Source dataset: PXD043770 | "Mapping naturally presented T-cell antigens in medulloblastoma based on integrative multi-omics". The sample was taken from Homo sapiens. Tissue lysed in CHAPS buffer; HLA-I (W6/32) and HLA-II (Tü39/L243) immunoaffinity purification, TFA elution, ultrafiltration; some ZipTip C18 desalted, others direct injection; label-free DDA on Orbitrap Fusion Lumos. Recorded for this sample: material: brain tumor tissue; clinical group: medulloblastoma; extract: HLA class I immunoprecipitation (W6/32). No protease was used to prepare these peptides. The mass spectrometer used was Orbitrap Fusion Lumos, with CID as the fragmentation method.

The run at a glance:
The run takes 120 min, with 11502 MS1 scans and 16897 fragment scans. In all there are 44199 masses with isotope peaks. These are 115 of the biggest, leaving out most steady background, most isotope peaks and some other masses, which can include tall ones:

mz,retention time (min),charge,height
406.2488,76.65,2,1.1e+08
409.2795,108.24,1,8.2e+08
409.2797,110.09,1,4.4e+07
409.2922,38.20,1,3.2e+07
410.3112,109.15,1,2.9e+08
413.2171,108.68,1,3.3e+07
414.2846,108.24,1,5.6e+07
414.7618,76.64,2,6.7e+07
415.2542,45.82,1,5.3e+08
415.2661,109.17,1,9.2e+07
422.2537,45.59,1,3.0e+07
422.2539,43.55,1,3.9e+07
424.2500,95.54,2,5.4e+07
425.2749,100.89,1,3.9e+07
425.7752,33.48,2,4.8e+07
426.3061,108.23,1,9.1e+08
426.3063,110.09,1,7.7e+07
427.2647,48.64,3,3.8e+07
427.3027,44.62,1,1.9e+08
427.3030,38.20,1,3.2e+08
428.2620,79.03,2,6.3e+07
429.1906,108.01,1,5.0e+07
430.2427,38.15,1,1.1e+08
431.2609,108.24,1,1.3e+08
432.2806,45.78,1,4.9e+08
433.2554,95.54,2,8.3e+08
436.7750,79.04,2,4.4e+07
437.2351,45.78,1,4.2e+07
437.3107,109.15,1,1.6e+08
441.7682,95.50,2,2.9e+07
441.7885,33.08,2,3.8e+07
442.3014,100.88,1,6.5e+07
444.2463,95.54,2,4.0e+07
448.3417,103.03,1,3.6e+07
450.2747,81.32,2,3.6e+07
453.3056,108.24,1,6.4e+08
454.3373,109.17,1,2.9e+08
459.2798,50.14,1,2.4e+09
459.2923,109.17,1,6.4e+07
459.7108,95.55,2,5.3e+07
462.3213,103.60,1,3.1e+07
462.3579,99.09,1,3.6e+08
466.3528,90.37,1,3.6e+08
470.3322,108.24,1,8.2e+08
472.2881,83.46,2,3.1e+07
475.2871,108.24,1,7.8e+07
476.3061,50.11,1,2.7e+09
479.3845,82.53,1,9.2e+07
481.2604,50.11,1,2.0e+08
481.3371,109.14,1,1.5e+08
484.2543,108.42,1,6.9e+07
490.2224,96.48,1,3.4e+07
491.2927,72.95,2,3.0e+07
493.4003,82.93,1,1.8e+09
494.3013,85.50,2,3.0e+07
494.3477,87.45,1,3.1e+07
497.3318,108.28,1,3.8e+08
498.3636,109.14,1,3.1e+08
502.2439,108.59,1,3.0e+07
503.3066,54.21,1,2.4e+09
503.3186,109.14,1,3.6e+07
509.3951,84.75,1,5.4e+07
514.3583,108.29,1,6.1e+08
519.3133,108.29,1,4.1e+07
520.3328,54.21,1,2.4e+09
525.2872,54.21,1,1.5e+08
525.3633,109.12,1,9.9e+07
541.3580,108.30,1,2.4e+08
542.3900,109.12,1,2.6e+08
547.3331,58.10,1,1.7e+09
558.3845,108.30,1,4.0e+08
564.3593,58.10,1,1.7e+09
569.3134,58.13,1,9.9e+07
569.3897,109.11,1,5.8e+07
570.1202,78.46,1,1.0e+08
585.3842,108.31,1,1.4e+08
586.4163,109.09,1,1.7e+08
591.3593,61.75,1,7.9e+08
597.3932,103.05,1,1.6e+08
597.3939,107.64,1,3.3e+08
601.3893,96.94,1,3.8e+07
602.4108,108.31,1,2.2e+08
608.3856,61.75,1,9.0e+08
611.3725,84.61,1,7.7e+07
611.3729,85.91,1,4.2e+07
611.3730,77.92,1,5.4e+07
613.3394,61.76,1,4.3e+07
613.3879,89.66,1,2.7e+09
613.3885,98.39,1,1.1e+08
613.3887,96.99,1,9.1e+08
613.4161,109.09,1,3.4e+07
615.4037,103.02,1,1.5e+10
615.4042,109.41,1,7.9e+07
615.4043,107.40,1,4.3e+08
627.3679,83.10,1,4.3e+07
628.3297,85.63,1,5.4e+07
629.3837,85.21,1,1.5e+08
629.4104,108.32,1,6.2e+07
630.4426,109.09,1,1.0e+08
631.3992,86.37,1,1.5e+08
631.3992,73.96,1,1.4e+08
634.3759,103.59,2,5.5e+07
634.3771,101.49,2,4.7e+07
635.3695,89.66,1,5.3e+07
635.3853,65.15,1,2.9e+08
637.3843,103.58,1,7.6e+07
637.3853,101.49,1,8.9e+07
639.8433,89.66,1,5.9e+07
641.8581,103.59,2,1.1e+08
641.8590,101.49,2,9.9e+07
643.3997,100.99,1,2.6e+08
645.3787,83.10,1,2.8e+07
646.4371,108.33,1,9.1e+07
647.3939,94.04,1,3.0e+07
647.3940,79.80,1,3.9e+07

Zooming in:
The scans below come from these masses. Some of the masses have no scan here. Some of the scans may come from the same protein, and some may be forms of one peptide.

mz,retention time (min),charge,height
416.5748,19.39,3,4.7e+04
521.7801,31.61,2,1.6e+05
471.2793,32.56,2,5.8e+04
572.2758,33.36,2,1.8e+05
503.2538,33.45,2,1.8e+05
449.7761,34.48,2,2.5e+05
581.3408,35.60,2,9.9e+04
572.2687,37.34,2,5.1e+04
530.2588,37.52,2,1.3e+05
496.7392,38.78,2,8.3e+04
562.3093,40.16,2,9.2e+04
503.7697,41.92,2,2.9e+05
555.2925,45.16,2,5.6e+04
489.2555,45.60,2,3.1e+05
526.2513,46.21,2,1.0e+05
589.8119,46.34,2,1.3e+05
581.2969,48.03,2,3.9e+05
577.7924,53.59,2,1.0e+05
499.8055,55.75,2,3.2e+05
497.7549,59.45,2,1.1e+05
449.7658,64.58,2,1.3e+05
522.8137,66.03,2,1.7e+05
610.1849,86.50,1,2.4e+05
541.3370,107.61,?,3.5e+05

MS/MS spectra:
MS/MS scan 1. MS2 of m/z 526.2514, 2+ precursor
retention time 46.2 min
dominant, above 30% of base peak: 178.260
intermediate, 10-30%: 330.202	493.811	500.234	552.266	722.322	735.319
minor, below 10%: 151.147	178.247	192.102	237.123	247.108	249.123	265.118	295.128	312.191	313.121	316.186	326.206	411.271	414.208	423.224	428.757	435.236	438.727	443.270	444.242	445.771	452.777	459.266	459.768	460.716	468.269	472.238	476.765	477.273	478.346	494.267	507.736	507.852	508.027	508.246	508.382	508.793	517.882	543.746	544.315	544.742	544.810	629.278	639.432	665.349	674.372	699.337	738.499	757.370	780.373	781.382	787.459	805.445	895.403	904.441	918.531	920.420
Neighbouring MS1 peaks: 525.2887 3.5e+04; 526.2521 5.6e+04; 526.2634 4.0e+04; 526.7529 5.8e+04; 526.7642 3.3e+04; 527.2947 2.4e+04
Interpreted peaks: 295.13 y2; 423.22 y3; 472.24 a5; 500.23 b5; 552.27 y4; 629.28 b6; 665.35 y5; 757.37 b7; 780.37 y6; 895.40 y7; 904.44 b8
Suggested sequence: GVDDIEKFE
How sure: 0.99

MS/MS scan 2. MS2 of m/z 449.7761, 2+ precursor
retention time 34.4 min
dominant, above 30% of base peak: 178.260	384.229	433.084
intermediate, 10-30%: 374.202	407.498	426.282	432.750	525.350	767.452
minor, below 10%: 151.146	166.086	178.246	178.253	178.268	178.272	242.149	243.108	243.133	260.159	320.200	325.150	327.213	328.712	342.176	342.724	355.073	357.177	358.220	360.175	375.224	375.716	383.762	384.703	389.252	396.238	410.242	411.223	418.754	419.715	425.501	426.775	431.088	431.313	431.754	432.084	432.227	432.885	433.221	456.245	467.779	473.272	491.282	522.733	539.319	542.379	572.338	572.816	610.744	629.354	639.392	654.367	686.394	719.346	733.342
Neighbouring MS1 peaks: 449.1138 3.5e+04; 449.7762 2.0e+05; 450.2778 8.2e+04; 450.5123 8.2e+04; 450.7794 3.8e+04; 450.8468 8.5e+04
Interpreted peaks: 242.15 y2-H2O; 243.13 y2-NH3; 260.16 y2; 320.20 b6++; 327.21 b3; 342.18 int. VNQ; 357.18 y3-NH3; 374.20 y3; 375.22 b7-H2O++; 375.72 b7-NH3++; 384.23 b7++; 426.28 b4; 456.25 y4-NH3; 473.27 y4; 525.35 b5; 572.34 y5; 639.39 b6; 767.45 b7
Suggested sequence: RVAVVNQI
How sure: 0.99

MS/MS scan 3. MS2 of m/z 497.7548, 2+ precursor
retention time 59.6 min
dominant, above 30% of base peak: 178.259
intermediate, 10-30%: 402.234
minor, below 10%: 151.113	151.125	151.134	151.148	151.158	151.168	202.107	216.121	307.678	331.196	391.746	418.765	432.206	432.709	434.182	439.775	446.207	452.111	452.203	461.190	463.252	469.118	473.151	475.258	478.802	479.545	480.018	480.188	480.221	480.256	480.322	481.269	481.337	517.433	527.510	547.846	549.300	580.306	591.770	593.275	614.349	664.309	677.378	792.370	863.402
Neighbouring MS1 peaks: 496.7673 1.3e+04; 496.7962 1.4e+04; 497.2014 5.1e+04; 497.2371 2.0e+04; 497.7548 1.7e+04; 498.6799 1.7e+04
Interpreted peaks: 331.20 y3; 402.23 y4; 446.21 b4; 549.30 y5; 593.28 b5; 664.31 b6; 792.37 b7; 863.40 b8
Suggested sequence: GQM(+15.99)IFAQAL
How sure: 0.99

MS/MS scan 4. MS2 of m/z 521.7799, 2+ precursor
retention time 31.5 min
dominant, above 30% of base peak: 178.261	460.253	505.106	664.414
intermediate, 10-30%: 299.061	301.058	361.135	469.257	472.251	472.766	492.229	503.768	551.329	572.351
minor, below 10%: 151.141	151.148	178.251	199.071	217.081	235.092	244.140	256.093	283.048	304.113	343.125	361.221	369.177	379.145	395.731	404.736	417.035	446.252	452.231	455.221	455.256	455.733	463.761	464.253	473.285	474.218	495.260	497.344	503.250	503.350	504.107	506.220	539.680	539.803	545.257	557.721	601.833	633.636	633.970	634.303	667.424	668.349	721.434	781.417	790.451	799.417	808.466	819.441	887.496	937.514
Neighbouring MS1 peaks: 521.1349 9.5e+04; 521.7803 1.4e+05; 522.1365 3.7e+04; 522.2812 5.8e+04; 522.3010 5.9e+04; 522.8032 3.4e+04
Interpreted peaks: 217.08 y2-H2O; 235.09 y2; 244.14 b2; 304.11 y3-H2O; 361.14 y4-H2O; 361.22 b7++; 379.15 y4; 395.73 b8-H2O++; 404.74 b8++; 460.25 b9-H2O++; 469.26 b9++; 474.22 y5-H2O; 492.23 y5; 551.33 b5; 664.41 b6; 721.43 b7; 790.45 b8-H2O; 799.42 y8; 808.47 b8; 937.51 b9
Suggested sequence: RSPPLIGSES
How sure: 0.99

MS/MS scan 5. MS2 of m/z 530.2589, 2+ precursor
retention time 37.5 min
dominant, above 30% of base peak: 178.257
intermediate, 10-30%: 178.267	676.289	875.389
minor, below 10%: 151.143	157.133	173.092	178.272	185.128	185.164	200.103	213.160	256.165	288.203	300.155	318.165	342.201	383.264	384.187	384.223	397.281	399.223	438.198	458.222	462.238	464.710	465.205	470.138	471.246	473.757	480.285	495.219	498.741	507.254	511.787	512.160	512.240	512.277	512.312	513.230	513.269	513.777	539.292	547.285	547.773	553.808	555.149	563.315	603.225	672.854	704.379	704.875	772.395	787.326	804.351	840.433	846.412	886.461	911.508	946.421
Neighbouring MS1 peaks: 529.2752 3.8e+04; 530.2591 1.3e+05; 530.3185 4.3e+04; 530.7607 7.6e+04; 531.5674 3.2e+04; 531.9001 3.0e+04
Interpreted peaks: 157.13 a2; 185.13 b2; 256.17 b3; 384.19 y3; 384.22 b4; 438.20 y7++; 464.71 b8++; 465.21 y8-NH3++; 495.22 y4-H2O; 513.23 y4; 547.29 b5; 676.29 y5; 787.33 y6-NH3; 804.35 y6; 875.39 y7; 946.42 y8
Suggested sequence: LAAQYEHDL
How sure: 0.99

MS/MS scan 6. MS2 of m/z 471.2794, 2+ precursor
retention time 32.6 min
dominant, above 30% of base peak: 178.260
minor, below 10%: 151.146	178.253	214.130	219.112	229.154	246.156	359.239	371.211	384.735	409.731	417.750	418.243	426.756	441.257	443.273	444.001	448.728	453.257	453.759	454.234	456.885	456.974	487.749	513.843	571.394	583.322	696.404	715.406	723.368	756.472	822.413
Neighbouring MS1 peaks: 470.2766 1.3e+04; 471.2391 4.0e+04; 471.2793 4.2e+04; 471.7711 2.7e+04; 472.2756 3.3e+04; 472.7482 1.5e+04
Interpreted peaks: 246.16 y2; 359.24 y3; 417.75 b8-H2O++; 418.24 b8-NH3++; 426.76 b8++; 571.39 y5; 583.32 b6; 696.40 b7; 756.47 y7
Suggested sequence: GQGQVLLRA
How sure: 0.99

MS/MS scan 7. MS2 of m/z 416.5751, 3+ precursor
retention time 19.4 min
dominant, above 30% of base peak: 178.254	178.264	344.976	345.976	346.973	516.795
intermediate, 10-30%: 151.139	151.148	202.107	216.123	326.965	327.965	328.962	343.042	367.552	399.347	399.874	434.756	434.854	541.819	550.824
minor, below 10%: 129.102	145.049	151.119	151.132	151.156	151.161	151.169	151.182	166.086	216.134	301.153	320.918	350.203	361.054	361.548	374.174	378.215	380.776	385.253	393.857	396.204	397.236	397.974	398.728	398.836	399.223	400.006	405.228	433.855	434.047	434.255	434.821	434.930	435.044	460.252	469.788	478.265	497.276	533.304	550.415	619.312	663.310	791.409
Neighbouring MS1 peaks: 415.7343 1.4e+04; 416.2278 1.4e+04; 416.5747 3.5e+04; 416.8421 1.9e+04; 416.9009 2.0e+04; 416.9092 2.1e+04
Interpreted peaks: 166.09 y1; 216.13 b2; 396.20 y6++; 460.25 y7++; 516.80 y8++; 533.30 b9-NH3++; 541.82 b9++; 663.31 y5; 791.41 y6
Suggested sequence: SKLKKERPDF
How sure: 0.90

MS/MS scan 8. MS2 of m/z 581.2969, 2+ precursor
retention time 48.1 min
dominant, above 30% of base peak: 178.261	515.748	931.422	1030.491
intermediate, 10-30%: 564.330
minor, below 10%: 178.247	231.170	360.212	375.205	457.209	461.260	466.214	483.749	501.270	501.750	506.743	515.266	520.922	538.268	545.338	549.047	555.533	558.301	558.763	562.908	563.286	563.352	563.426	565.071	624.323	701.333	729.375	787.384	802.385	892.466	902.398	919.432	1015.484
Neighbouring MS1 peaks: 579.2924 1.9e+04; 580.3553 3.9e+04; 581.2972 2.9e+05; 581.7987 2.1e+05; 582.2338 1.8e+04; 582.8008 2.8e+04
Interpreted peaks: 231.17 y2; 360.21 y3; 375.21 b3; 457.21 b7-H2O++; 461.26 y4; 466.21 b7++; 506.74 b8-H2O++; 515.75 b8++; 538.27 b4; 624.32 y5; 701.33 b5; 787.38 y6; 802.39 b6; 931.42 b7; 1015.48 y8-H2O; 1030.49 b8
Suggested sequence: KVM(+15.99)YYTEVI
How sure: 0.99

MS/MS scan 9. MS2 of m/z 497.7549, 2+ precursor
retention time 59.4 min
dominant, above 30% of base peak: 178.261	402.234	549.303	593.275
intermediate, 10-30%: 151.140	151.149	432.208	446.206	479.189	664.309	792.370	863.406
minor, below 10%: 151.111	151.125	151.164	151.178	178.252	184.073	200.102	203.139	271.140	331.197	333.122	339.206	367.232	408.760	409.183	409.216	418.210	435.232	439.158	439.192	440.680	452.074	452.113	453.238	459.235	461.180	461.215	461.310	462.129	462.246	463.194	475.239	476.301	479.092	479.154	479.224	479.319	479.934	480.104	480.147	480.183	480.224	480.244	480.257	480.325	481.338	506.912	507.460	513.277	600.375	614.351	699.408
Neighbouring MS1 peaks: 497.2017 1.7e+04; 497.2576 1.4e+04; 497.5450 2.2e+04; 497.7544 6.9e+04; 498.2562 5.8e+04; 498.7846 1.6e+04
The same precursor as scan 3 and at about the same time. Shared peaks include scan 3's b4, b5, b6, b7, b8, y3, y4 and y5.
Interpreted peaks: 203.14 y2; 271.14 int. AQA; 331.20 y3; 333.12 b3; 402.23 y4; 418.21 a4; 446.21 b4; 549.30 y5; 593.28 b5; 664.31 b6; 792.37 b7; 863.41 b8
Suggested sequence: GQM(+15.99)IFAQAL
How sure: 0.99

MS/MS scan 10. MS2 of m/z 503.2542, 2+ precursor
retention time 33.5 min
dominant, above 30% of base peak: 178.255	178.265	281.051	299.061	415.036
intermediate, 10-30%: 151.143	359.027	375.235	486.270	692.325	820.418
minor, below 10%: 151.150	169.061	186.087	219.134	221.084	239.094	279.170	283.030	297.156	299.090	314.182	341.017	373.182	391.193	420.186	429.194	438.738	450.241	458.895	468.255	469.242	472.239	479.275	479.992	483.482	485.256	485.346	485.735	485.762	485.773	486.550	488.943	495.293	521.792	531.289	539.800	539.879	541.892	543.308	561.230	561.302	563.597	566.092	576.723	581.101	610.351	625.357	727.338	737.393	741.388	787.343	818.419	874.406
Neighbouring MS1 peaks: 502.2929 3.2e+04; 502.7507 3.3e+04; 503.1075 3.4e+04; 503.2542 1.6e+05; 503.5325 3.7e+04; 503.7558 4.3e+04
Interpreted peaks: 169.06 b2-NH3; 186.09 b2; 279.17 y2; 297.16 b3-NH3; 314.18 b3; 429.19 b9-NH3++; 450.24 b5-H2O; 468.26 b5; 692.33 y7; 727.34 b8; 820.42 y8; 874.41 b9
Suggested sequence: GQKPGGSDFL
How sure: 0.90

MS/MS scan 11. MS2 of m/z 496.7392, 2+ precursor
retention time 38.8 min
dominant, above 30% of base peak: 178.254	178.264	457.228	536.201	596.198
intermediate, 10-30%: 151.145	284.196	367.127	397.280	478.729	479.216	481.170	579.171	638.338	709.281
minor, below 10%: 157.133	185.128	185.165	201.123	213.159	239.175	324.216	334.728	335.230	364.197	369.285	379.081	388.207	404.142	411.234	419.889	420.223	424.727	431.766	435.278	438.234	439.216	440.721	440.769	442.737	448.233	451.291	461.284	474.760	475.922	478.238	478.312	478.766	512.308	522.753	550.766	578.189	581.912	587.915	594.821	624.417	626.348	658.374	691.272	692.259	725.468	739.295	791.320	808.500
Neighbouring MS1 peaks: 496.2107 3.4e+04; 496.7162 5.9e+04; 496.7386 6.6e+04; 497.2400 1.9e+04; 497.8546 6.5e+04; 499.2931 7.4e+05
Interpreted peaks: 157.13 a2; 185.13 b2; 284.20 b3; 367.13 y4; 369.29 a4; 397.28 b4; 481.17 y5; 512.31 b5; 578.19 y6-H2O; 579.17 y6-NH3; 596.20 y6; 626.35 b6; 691.27 y7-H2O; 692.26 y7-NH3; 709.28 y7; 791.32 y8-NH3
Suggested sequence: ALVIDNGSGM(+15.99)
How sure: 0.99

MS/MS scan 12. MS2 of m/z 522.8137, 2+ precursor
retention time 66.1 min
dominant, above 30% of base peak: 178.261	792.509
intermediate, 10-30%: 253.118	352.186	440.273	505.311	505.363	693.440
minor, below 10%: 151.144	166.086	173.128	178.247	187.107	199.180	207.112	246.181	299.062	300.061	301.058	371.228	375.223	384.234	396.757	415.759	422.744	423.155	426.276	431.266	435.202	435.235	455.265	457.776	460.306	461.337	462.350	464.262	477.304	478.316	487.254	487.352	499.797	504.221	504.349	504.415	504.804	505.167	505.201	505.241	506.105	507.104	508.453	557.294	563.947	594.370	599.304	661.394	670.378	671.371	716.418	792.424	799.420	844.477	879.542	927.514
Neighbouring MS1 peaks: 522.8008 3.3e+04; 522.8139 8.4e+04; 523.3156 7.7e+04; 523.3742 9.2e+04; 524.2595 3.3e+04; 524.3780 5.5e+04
Interpreted peaks: 166.09 y1; 253.12 y2; 352.19 y3; 384.23 b3; 396.76 b7++; 431.27 b8-H2O++; 440.27 b8++; 464.26 b4-NH3; 594.37 b5; 661.39 y6; 693.44 b6; 792.51 b7; 879.54 b8
Suggested sequence: NRLPLVVSF
How sure: 0.99

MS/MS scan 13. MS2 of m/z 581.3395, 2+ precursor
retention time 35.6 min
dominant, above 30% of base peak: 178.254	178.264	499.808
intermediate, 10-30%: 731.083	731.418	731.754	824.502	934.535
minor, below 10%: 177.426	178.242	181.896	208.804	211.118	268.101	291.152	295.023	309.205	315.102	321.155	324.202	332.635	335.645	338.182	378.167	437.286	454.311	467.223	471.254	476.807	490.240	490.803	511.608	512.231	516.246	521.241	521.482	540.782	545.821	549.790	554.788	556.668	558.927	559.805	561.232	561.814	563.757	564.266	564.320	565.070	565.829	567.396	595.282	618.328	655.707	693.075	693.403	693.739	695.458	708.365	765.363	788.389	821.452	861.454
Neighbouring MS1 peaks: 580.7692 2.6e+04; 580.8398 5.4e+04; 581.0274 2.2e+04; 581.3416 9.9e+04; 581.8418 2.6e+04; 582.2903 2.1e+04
Interpreted peaks: 211.12 b2-NH3; 321.16 y2-NH3; 324.20 b3-NH3; 338.18 y2; 437.29 b4-NH3; 454.31 b4; 467.22 y3; 490.80 b8++; 545.82 y8++; 567.40 b5; 595.28 y4; 695.46 b6; 708.37 y5; 821.45 y6; 824.50 b7; 934.54 y7
Suggested sequence: ARILIQERY
How sure: 0.99

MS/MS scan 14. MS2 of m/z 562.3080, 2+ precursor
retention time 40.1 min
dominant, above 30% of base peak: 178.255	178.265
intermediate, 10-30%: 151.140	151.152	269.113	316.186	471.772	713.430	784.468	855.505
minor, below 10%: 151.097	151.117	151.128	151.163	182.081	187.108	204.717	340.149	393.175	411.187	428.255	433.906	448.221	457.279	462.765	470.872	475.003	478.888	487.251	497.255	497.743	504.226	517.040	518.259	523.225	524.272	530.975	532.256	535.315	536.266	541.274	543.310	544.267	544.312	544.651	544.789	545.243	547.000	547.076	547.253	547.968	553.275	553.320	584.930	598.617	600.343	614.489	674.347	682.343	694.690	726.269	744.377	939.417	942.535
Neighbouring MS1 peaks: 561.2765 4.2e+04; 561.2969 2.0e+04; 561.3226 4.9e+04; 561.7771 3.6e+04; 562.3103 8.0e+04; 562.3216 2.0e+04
Interpreted peaks: 182.08 y1; 269.11 y2; 340.15 y3; 393.18 y4-H2O; 411.19 y4; 428.26 b8++; 462.77 b9-H2O++; 471.77 b9++; 524.27 y5; 600.34 b5; 713.43 b6; 784.47 b7; 855.51 b8; 942.54 b9
Suggested sequence: TRTQILAASY
How sure: 0.99

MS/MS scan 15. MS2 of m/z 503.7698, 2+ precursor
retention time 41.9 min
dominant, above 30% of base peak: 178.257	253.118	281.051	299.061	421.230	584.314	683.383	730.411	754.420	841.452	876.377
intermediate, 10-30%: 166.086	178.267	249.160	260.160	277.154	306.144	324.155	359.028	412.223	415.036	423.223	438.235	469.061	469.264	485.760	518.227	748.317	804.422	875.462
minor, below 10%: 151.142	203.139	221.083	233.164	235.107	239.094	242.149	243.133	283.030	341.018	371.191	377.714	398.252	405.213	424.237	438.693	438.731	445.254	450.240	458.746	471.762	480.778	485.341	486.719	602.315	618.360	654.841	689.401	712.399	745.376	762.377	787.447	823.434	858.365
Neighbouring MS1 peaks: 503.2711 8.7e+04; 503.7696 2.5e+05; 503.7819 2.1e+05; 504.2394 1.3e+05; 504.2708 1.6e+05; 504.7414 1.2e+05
Interpreted peaks: 166.09 y1; 235.11 y2-H2O; 253.12 y2; 306.14 y3-H2O; 324.16 y3; 377.71 b7++; 398.25 b3; 405.21 y4-H2O; 412.22 b8-H2O++; 421.23 b8++; 423.22 y4; 584.31 b5; 683.38 b6; 754.42 b7; 823.43 b8-H2O; 841.45 b8
Suggested sequence: RQLGEVASF
How sure: 0.99

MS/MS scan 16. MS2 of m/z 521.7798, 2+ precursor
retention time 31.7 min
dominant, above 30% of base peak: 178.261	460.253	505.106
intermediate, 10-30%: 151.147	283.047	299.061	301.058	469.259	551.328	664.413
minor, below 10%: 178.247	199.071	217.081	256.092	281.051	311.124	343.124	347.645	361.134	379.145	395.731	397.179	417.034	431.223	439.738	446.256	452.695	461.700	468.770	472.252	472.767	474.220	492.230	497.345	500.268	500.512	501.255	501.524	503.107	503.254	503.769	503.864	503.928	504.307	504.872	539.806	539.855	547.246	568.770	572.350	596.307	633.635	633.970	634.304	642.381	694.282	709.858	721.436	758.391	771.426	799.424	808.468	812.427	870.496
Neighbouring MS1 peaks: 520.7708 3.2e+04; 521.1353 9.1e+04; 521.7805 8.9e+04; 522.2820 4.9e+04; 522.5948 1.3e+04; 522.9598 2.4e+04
Same precursor as scan 4 and at about the same time. Recurring here: scan 4's b5, b6, b7, b8, b9++, y4, y5 and y8.
Interpreted peaks: 217.08 y2-H2O; 361.13 y4-H2O; 379.15 y4; 395.73 b8-H2O++; 460.25 b9-H2O++; 469.26 b9++; 474.22 y5-H2O; 492.23 y5; 551.33 b5; 664.41 b6; 721.44 b7; 799.42 y8; 808.47 b8
Suggested sequence: RSPPLIGSES
How sure: 0.99

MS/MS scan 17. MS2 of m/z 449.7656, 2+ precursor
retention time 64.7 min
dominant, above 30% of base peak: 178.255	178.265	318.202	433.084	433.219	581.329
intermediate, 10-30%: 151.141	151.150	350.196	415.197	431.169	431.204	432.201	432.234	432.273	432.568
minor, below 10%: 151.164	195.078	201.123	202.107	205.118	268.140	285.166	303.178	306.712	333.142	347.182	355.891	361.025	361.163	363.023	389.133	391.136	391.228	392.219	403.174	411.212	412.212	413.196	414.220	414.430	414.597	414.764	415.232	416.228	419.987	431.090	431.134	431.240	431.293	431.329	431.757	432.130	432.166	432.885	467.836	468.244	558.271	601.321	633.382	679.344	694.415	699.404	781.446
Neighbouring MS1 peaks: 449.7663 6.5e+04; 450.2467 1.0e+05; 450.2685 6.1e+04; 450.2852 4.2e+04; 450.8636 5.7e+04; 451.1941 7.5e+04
Interpreted peaks: 205.12 y2; 318.20 y3; 468.24 b5; 581.33 b6; 694.42 b7; 781.45 b8
Suggested sequence: AEAPVILSV
How sure: 0.95

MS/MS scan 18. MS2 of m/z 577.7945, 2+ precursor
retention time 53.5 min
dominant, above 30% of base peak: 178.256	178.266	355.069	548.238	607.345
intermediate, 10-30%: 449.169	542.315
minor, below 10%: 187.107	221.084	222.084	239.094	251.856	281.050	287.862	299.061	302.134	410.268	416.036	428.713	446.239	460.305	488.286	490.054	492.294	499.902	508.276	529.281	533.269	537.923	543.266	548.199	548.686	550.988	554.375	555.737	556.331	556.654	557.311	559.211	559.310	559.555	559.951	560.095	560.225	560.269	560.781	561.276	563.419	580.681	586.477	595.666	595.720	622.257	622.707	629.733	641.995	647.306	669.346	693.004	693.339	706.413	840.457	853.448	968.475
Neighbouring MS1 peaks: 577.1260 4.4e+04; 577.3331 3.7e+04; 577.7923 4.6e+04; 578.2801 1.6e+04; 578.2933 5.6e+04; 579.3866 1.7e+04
Interpreted peaks: 187.11 y2; 302.13 y3; 449.17 y4; 508.28 b5; 548.24 y5; 607.35 b6; 647.31 y6; 706.41 b7; 853.45 b8; 968.48 b9
Suggested sequence: LAPPEVVM(+15.99)DPA
How sure: 0.98

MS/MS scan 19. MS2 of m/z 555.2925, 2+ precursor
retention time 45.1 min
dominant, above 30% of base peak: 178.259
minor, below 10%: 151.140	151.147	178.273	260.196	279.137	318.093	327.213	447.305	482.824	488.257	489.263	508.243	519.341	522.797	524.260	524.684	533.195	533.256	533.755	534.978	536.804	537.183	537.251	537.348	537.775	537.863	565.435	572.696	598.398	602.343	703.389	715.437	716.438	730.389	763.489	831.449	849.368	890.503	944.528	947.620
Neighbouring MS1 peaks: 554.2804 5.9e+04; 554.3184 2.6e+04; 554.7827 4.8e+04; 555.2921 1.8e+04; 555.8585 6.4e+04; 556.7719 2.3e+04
Interpreted peaks: 279.14 y2; 489.26 b4; 508.24 y4; 602.34 b5; 703.39 b6; 831.45 b7; 944.53 b8
Suggested sequence: GRQFLTQLM(+15.99)
How sure: 0.99

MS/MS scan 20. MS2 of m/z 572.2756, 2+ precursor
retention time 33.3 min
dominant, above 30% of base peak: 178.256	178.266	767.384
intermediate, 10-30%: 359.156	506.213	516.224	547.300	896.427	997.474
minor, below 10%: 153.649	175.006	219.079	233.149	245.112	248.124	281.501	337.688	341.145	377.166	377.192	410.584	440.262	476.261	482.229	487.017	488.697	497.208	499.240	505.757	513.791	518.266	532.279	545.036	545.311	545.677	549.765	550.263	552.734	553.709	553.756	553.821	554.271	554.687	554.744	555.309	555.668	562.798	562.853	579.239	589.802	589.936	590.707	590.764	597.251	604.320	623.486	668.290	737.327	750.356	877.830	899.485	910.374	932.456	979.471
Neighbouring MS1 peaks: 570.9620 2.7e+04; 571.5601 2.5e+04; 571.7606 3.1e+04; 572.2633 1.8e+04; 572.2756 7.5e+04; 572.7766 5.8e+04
Interpreted peaks: 248.12 y2; 359.16 y3-H2O; 377.17 y3; 377.19 b3; 476.26 b4; 499.24 b9++; 547.30 b5; 579.24 y5-H2O; 597.25 y5; 604.32 b6; 668.29 y6; 750.36 b7-NH3; 767.38 b7; 896.43 b8; 979.47 b9-H2O; 997.47 b9
Suggested sequence: GYRVAGYETQ
How sure: 0.99

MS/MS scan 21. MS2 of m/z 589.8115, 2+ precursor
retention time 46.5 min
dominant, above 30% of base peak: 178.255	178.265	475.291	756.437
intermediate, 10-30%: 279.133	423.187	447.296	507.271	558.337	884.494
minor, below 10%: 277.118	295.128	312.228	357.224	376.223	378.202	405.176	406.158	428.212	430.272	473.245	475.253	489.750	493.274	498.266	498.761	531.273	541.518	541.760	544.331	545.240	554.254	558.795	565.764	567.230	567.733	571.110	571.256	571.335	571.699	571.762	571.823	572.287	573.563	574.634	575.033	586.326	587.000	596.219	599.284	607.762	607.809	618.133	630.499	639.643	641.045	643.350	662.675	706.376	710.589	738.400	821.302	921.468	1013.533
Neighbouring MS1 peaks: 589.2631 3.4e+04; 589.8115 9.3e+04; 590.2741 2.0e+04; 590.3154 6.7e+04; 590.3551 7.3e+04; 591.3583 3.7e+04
Interpreted peaks: 277.12 y2-H2O; 295.13 y2; 405.18 y3-H2O; 406.16 y3-NH3; 423.19 y3; 428.21 int. GIQE; 473.25 b4; 498.27 b9-H2O++; 498.76 b9-NH3++; 507.27 b9++; 558.34 a5; 586.33 b5; 643.35 b6; 706.38 y6; 756.44 b7; 884.49 b8; 921.47 y8; 1013.53 b9
Suggested sequence: TRTNIGIQEF
How sure: 0.99

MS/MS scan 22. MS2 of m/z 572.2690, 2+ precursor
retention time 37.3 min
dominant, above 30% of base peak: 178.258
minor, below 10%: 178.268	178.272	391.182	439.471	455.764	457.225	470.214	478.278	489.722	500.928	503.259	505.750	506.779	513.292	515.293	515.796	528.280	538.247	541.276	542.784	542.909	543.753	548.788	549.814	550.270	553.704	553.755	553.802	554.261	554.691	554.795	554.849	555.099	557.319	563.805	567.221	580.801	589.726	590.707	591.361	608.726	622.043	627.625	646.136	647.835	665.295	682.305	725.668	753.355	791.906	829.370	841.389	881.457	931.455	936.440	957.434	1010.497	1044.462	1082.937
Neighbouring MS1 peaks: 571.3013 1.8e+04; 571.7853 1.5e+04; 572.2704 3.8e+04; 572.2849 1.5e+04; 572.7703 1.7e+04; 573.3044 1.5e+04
Interpreted peaks: 391.18 y3; 470.21 y8-H2O++; 505.75 b9++; 538.25 y4; 682.31 y6; 753.36 b7; 829.37 y7; 881.46 b8; 957.43 y8; 1010.50 b9; 1044.46 y9
Suggested sequence: VSQFGSFKED
How sure: 0.90

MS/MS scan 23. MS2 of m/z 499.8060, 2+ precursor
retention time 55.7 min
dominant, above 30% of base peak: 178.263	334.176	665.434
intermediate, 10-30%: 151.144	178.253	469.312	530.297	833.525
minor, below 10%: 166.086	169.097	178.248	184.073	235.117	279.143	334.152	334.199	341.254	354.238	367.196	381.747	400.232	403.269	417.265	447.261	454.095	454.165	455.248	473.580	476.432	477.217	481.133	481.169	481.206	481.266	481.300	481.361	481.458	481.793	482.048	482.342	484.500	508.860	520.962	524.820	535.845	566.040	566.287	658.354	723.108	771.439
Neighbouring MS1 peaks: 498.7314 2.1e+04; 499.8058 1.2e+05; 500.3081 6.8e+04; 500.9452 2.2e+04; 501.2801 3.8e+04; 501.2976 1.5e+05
Interpreted peaks: 166.09 y1; 169.10 int. AP; 334.18 y3; 341.25 b3; 381.75 b8++; 417.27 b9++; 469.31 b5; 530.30 y5; 658.35 y7; 665.43 b7; 771.44 y8; 833.53 b9
Suggested sequence: KVLGAPVPAF
How sure: 0.99

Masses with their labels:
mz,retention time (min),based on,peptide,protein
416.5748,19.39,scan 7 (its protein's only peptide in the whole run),SKLKKERPDF,NDUFA4 (rests on one peptide)
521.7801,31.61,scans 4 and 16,RSPPLIGSES,MAP1B
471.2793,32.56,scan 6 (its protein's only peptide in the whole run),GQGQVLLRA,ESYT1 (rests on one peptide)
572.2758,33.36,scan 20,GYRVAGYETQ,TIA1
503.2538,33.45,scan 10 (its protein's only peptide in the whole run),GQKPGGSDFL,ENSA (or a close relative) (rests on one peptide)
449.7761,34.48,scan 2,RVAVVNQI,SPTBN1
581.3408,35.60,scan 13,ARILIQERY,SF3A1
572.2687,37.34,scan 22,VSQFGSFKED,MAP1B
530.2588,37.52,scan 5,LAAQYEHDL,RAN
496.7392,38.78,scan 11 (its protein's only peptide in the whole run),ALVIDNGSGM(+15.99),ACTG1 (rests on one peptide)
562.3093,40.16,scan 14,TRTQILAASY,SPTBN1
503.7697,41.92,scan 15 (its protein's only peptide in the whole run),RQLGEVASF,DMD (rests on one peptide)
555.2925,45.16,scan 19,GRQFLTQLM(+15.99),SF3A1
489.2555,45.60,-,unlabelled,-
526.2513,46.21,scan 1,GVDDIEKFE,MAP1B
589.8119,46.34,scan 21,TRTNIGIQEF,ARHGAP29
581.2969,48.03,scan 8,KVM(+15.99)YYTEVI,SEC14L1
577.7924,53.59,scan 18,LAPPEVVM(+15.99)DPA,RAN
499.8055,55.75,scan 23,KVLGAPVPAF,AGRN
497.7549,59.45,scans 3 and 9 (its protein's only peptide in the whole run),GQM(+15.99)IFAQAL,ATG4B (rests on one peptide)
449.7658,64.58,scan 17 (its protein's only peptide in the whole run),AEAPVILSV,ADAMTSL3 (rests on one peptide)
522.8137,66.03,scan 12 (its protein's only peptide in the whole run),NRLPLVVSF,LAMTOR3 (rests on one peptide)
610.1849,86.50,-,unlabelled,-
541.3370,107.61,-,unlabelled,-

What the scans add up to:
- Scans 1, 4, 16 and 22: 3 peptides of Microtubule-associated protein 1B (MAP1B, P46821). These scans cover residues 919-927, 1399-1408 and 1507-1516 of its 2468 residues.
- Scans 2 and 14: 2 peptides of Spectrin beta chain, non-erythrocytic 1 (SPTBN1, Q01082). These scans cover residues 904-911 and 1796-1805 of its 2364 residues.
- Scans 5 and 18: 2 peptides of GTP-binding nuclear protein Ran (RAN, P62826). These scans cover residues 182-201 of its 216 residues.
- Scans 13 and 19: 2 peptides of Splicing factor 3A subunit 1 (SF3A1, Q15459). These scans cover residues 178-186 and 306-314 of its 793 residues.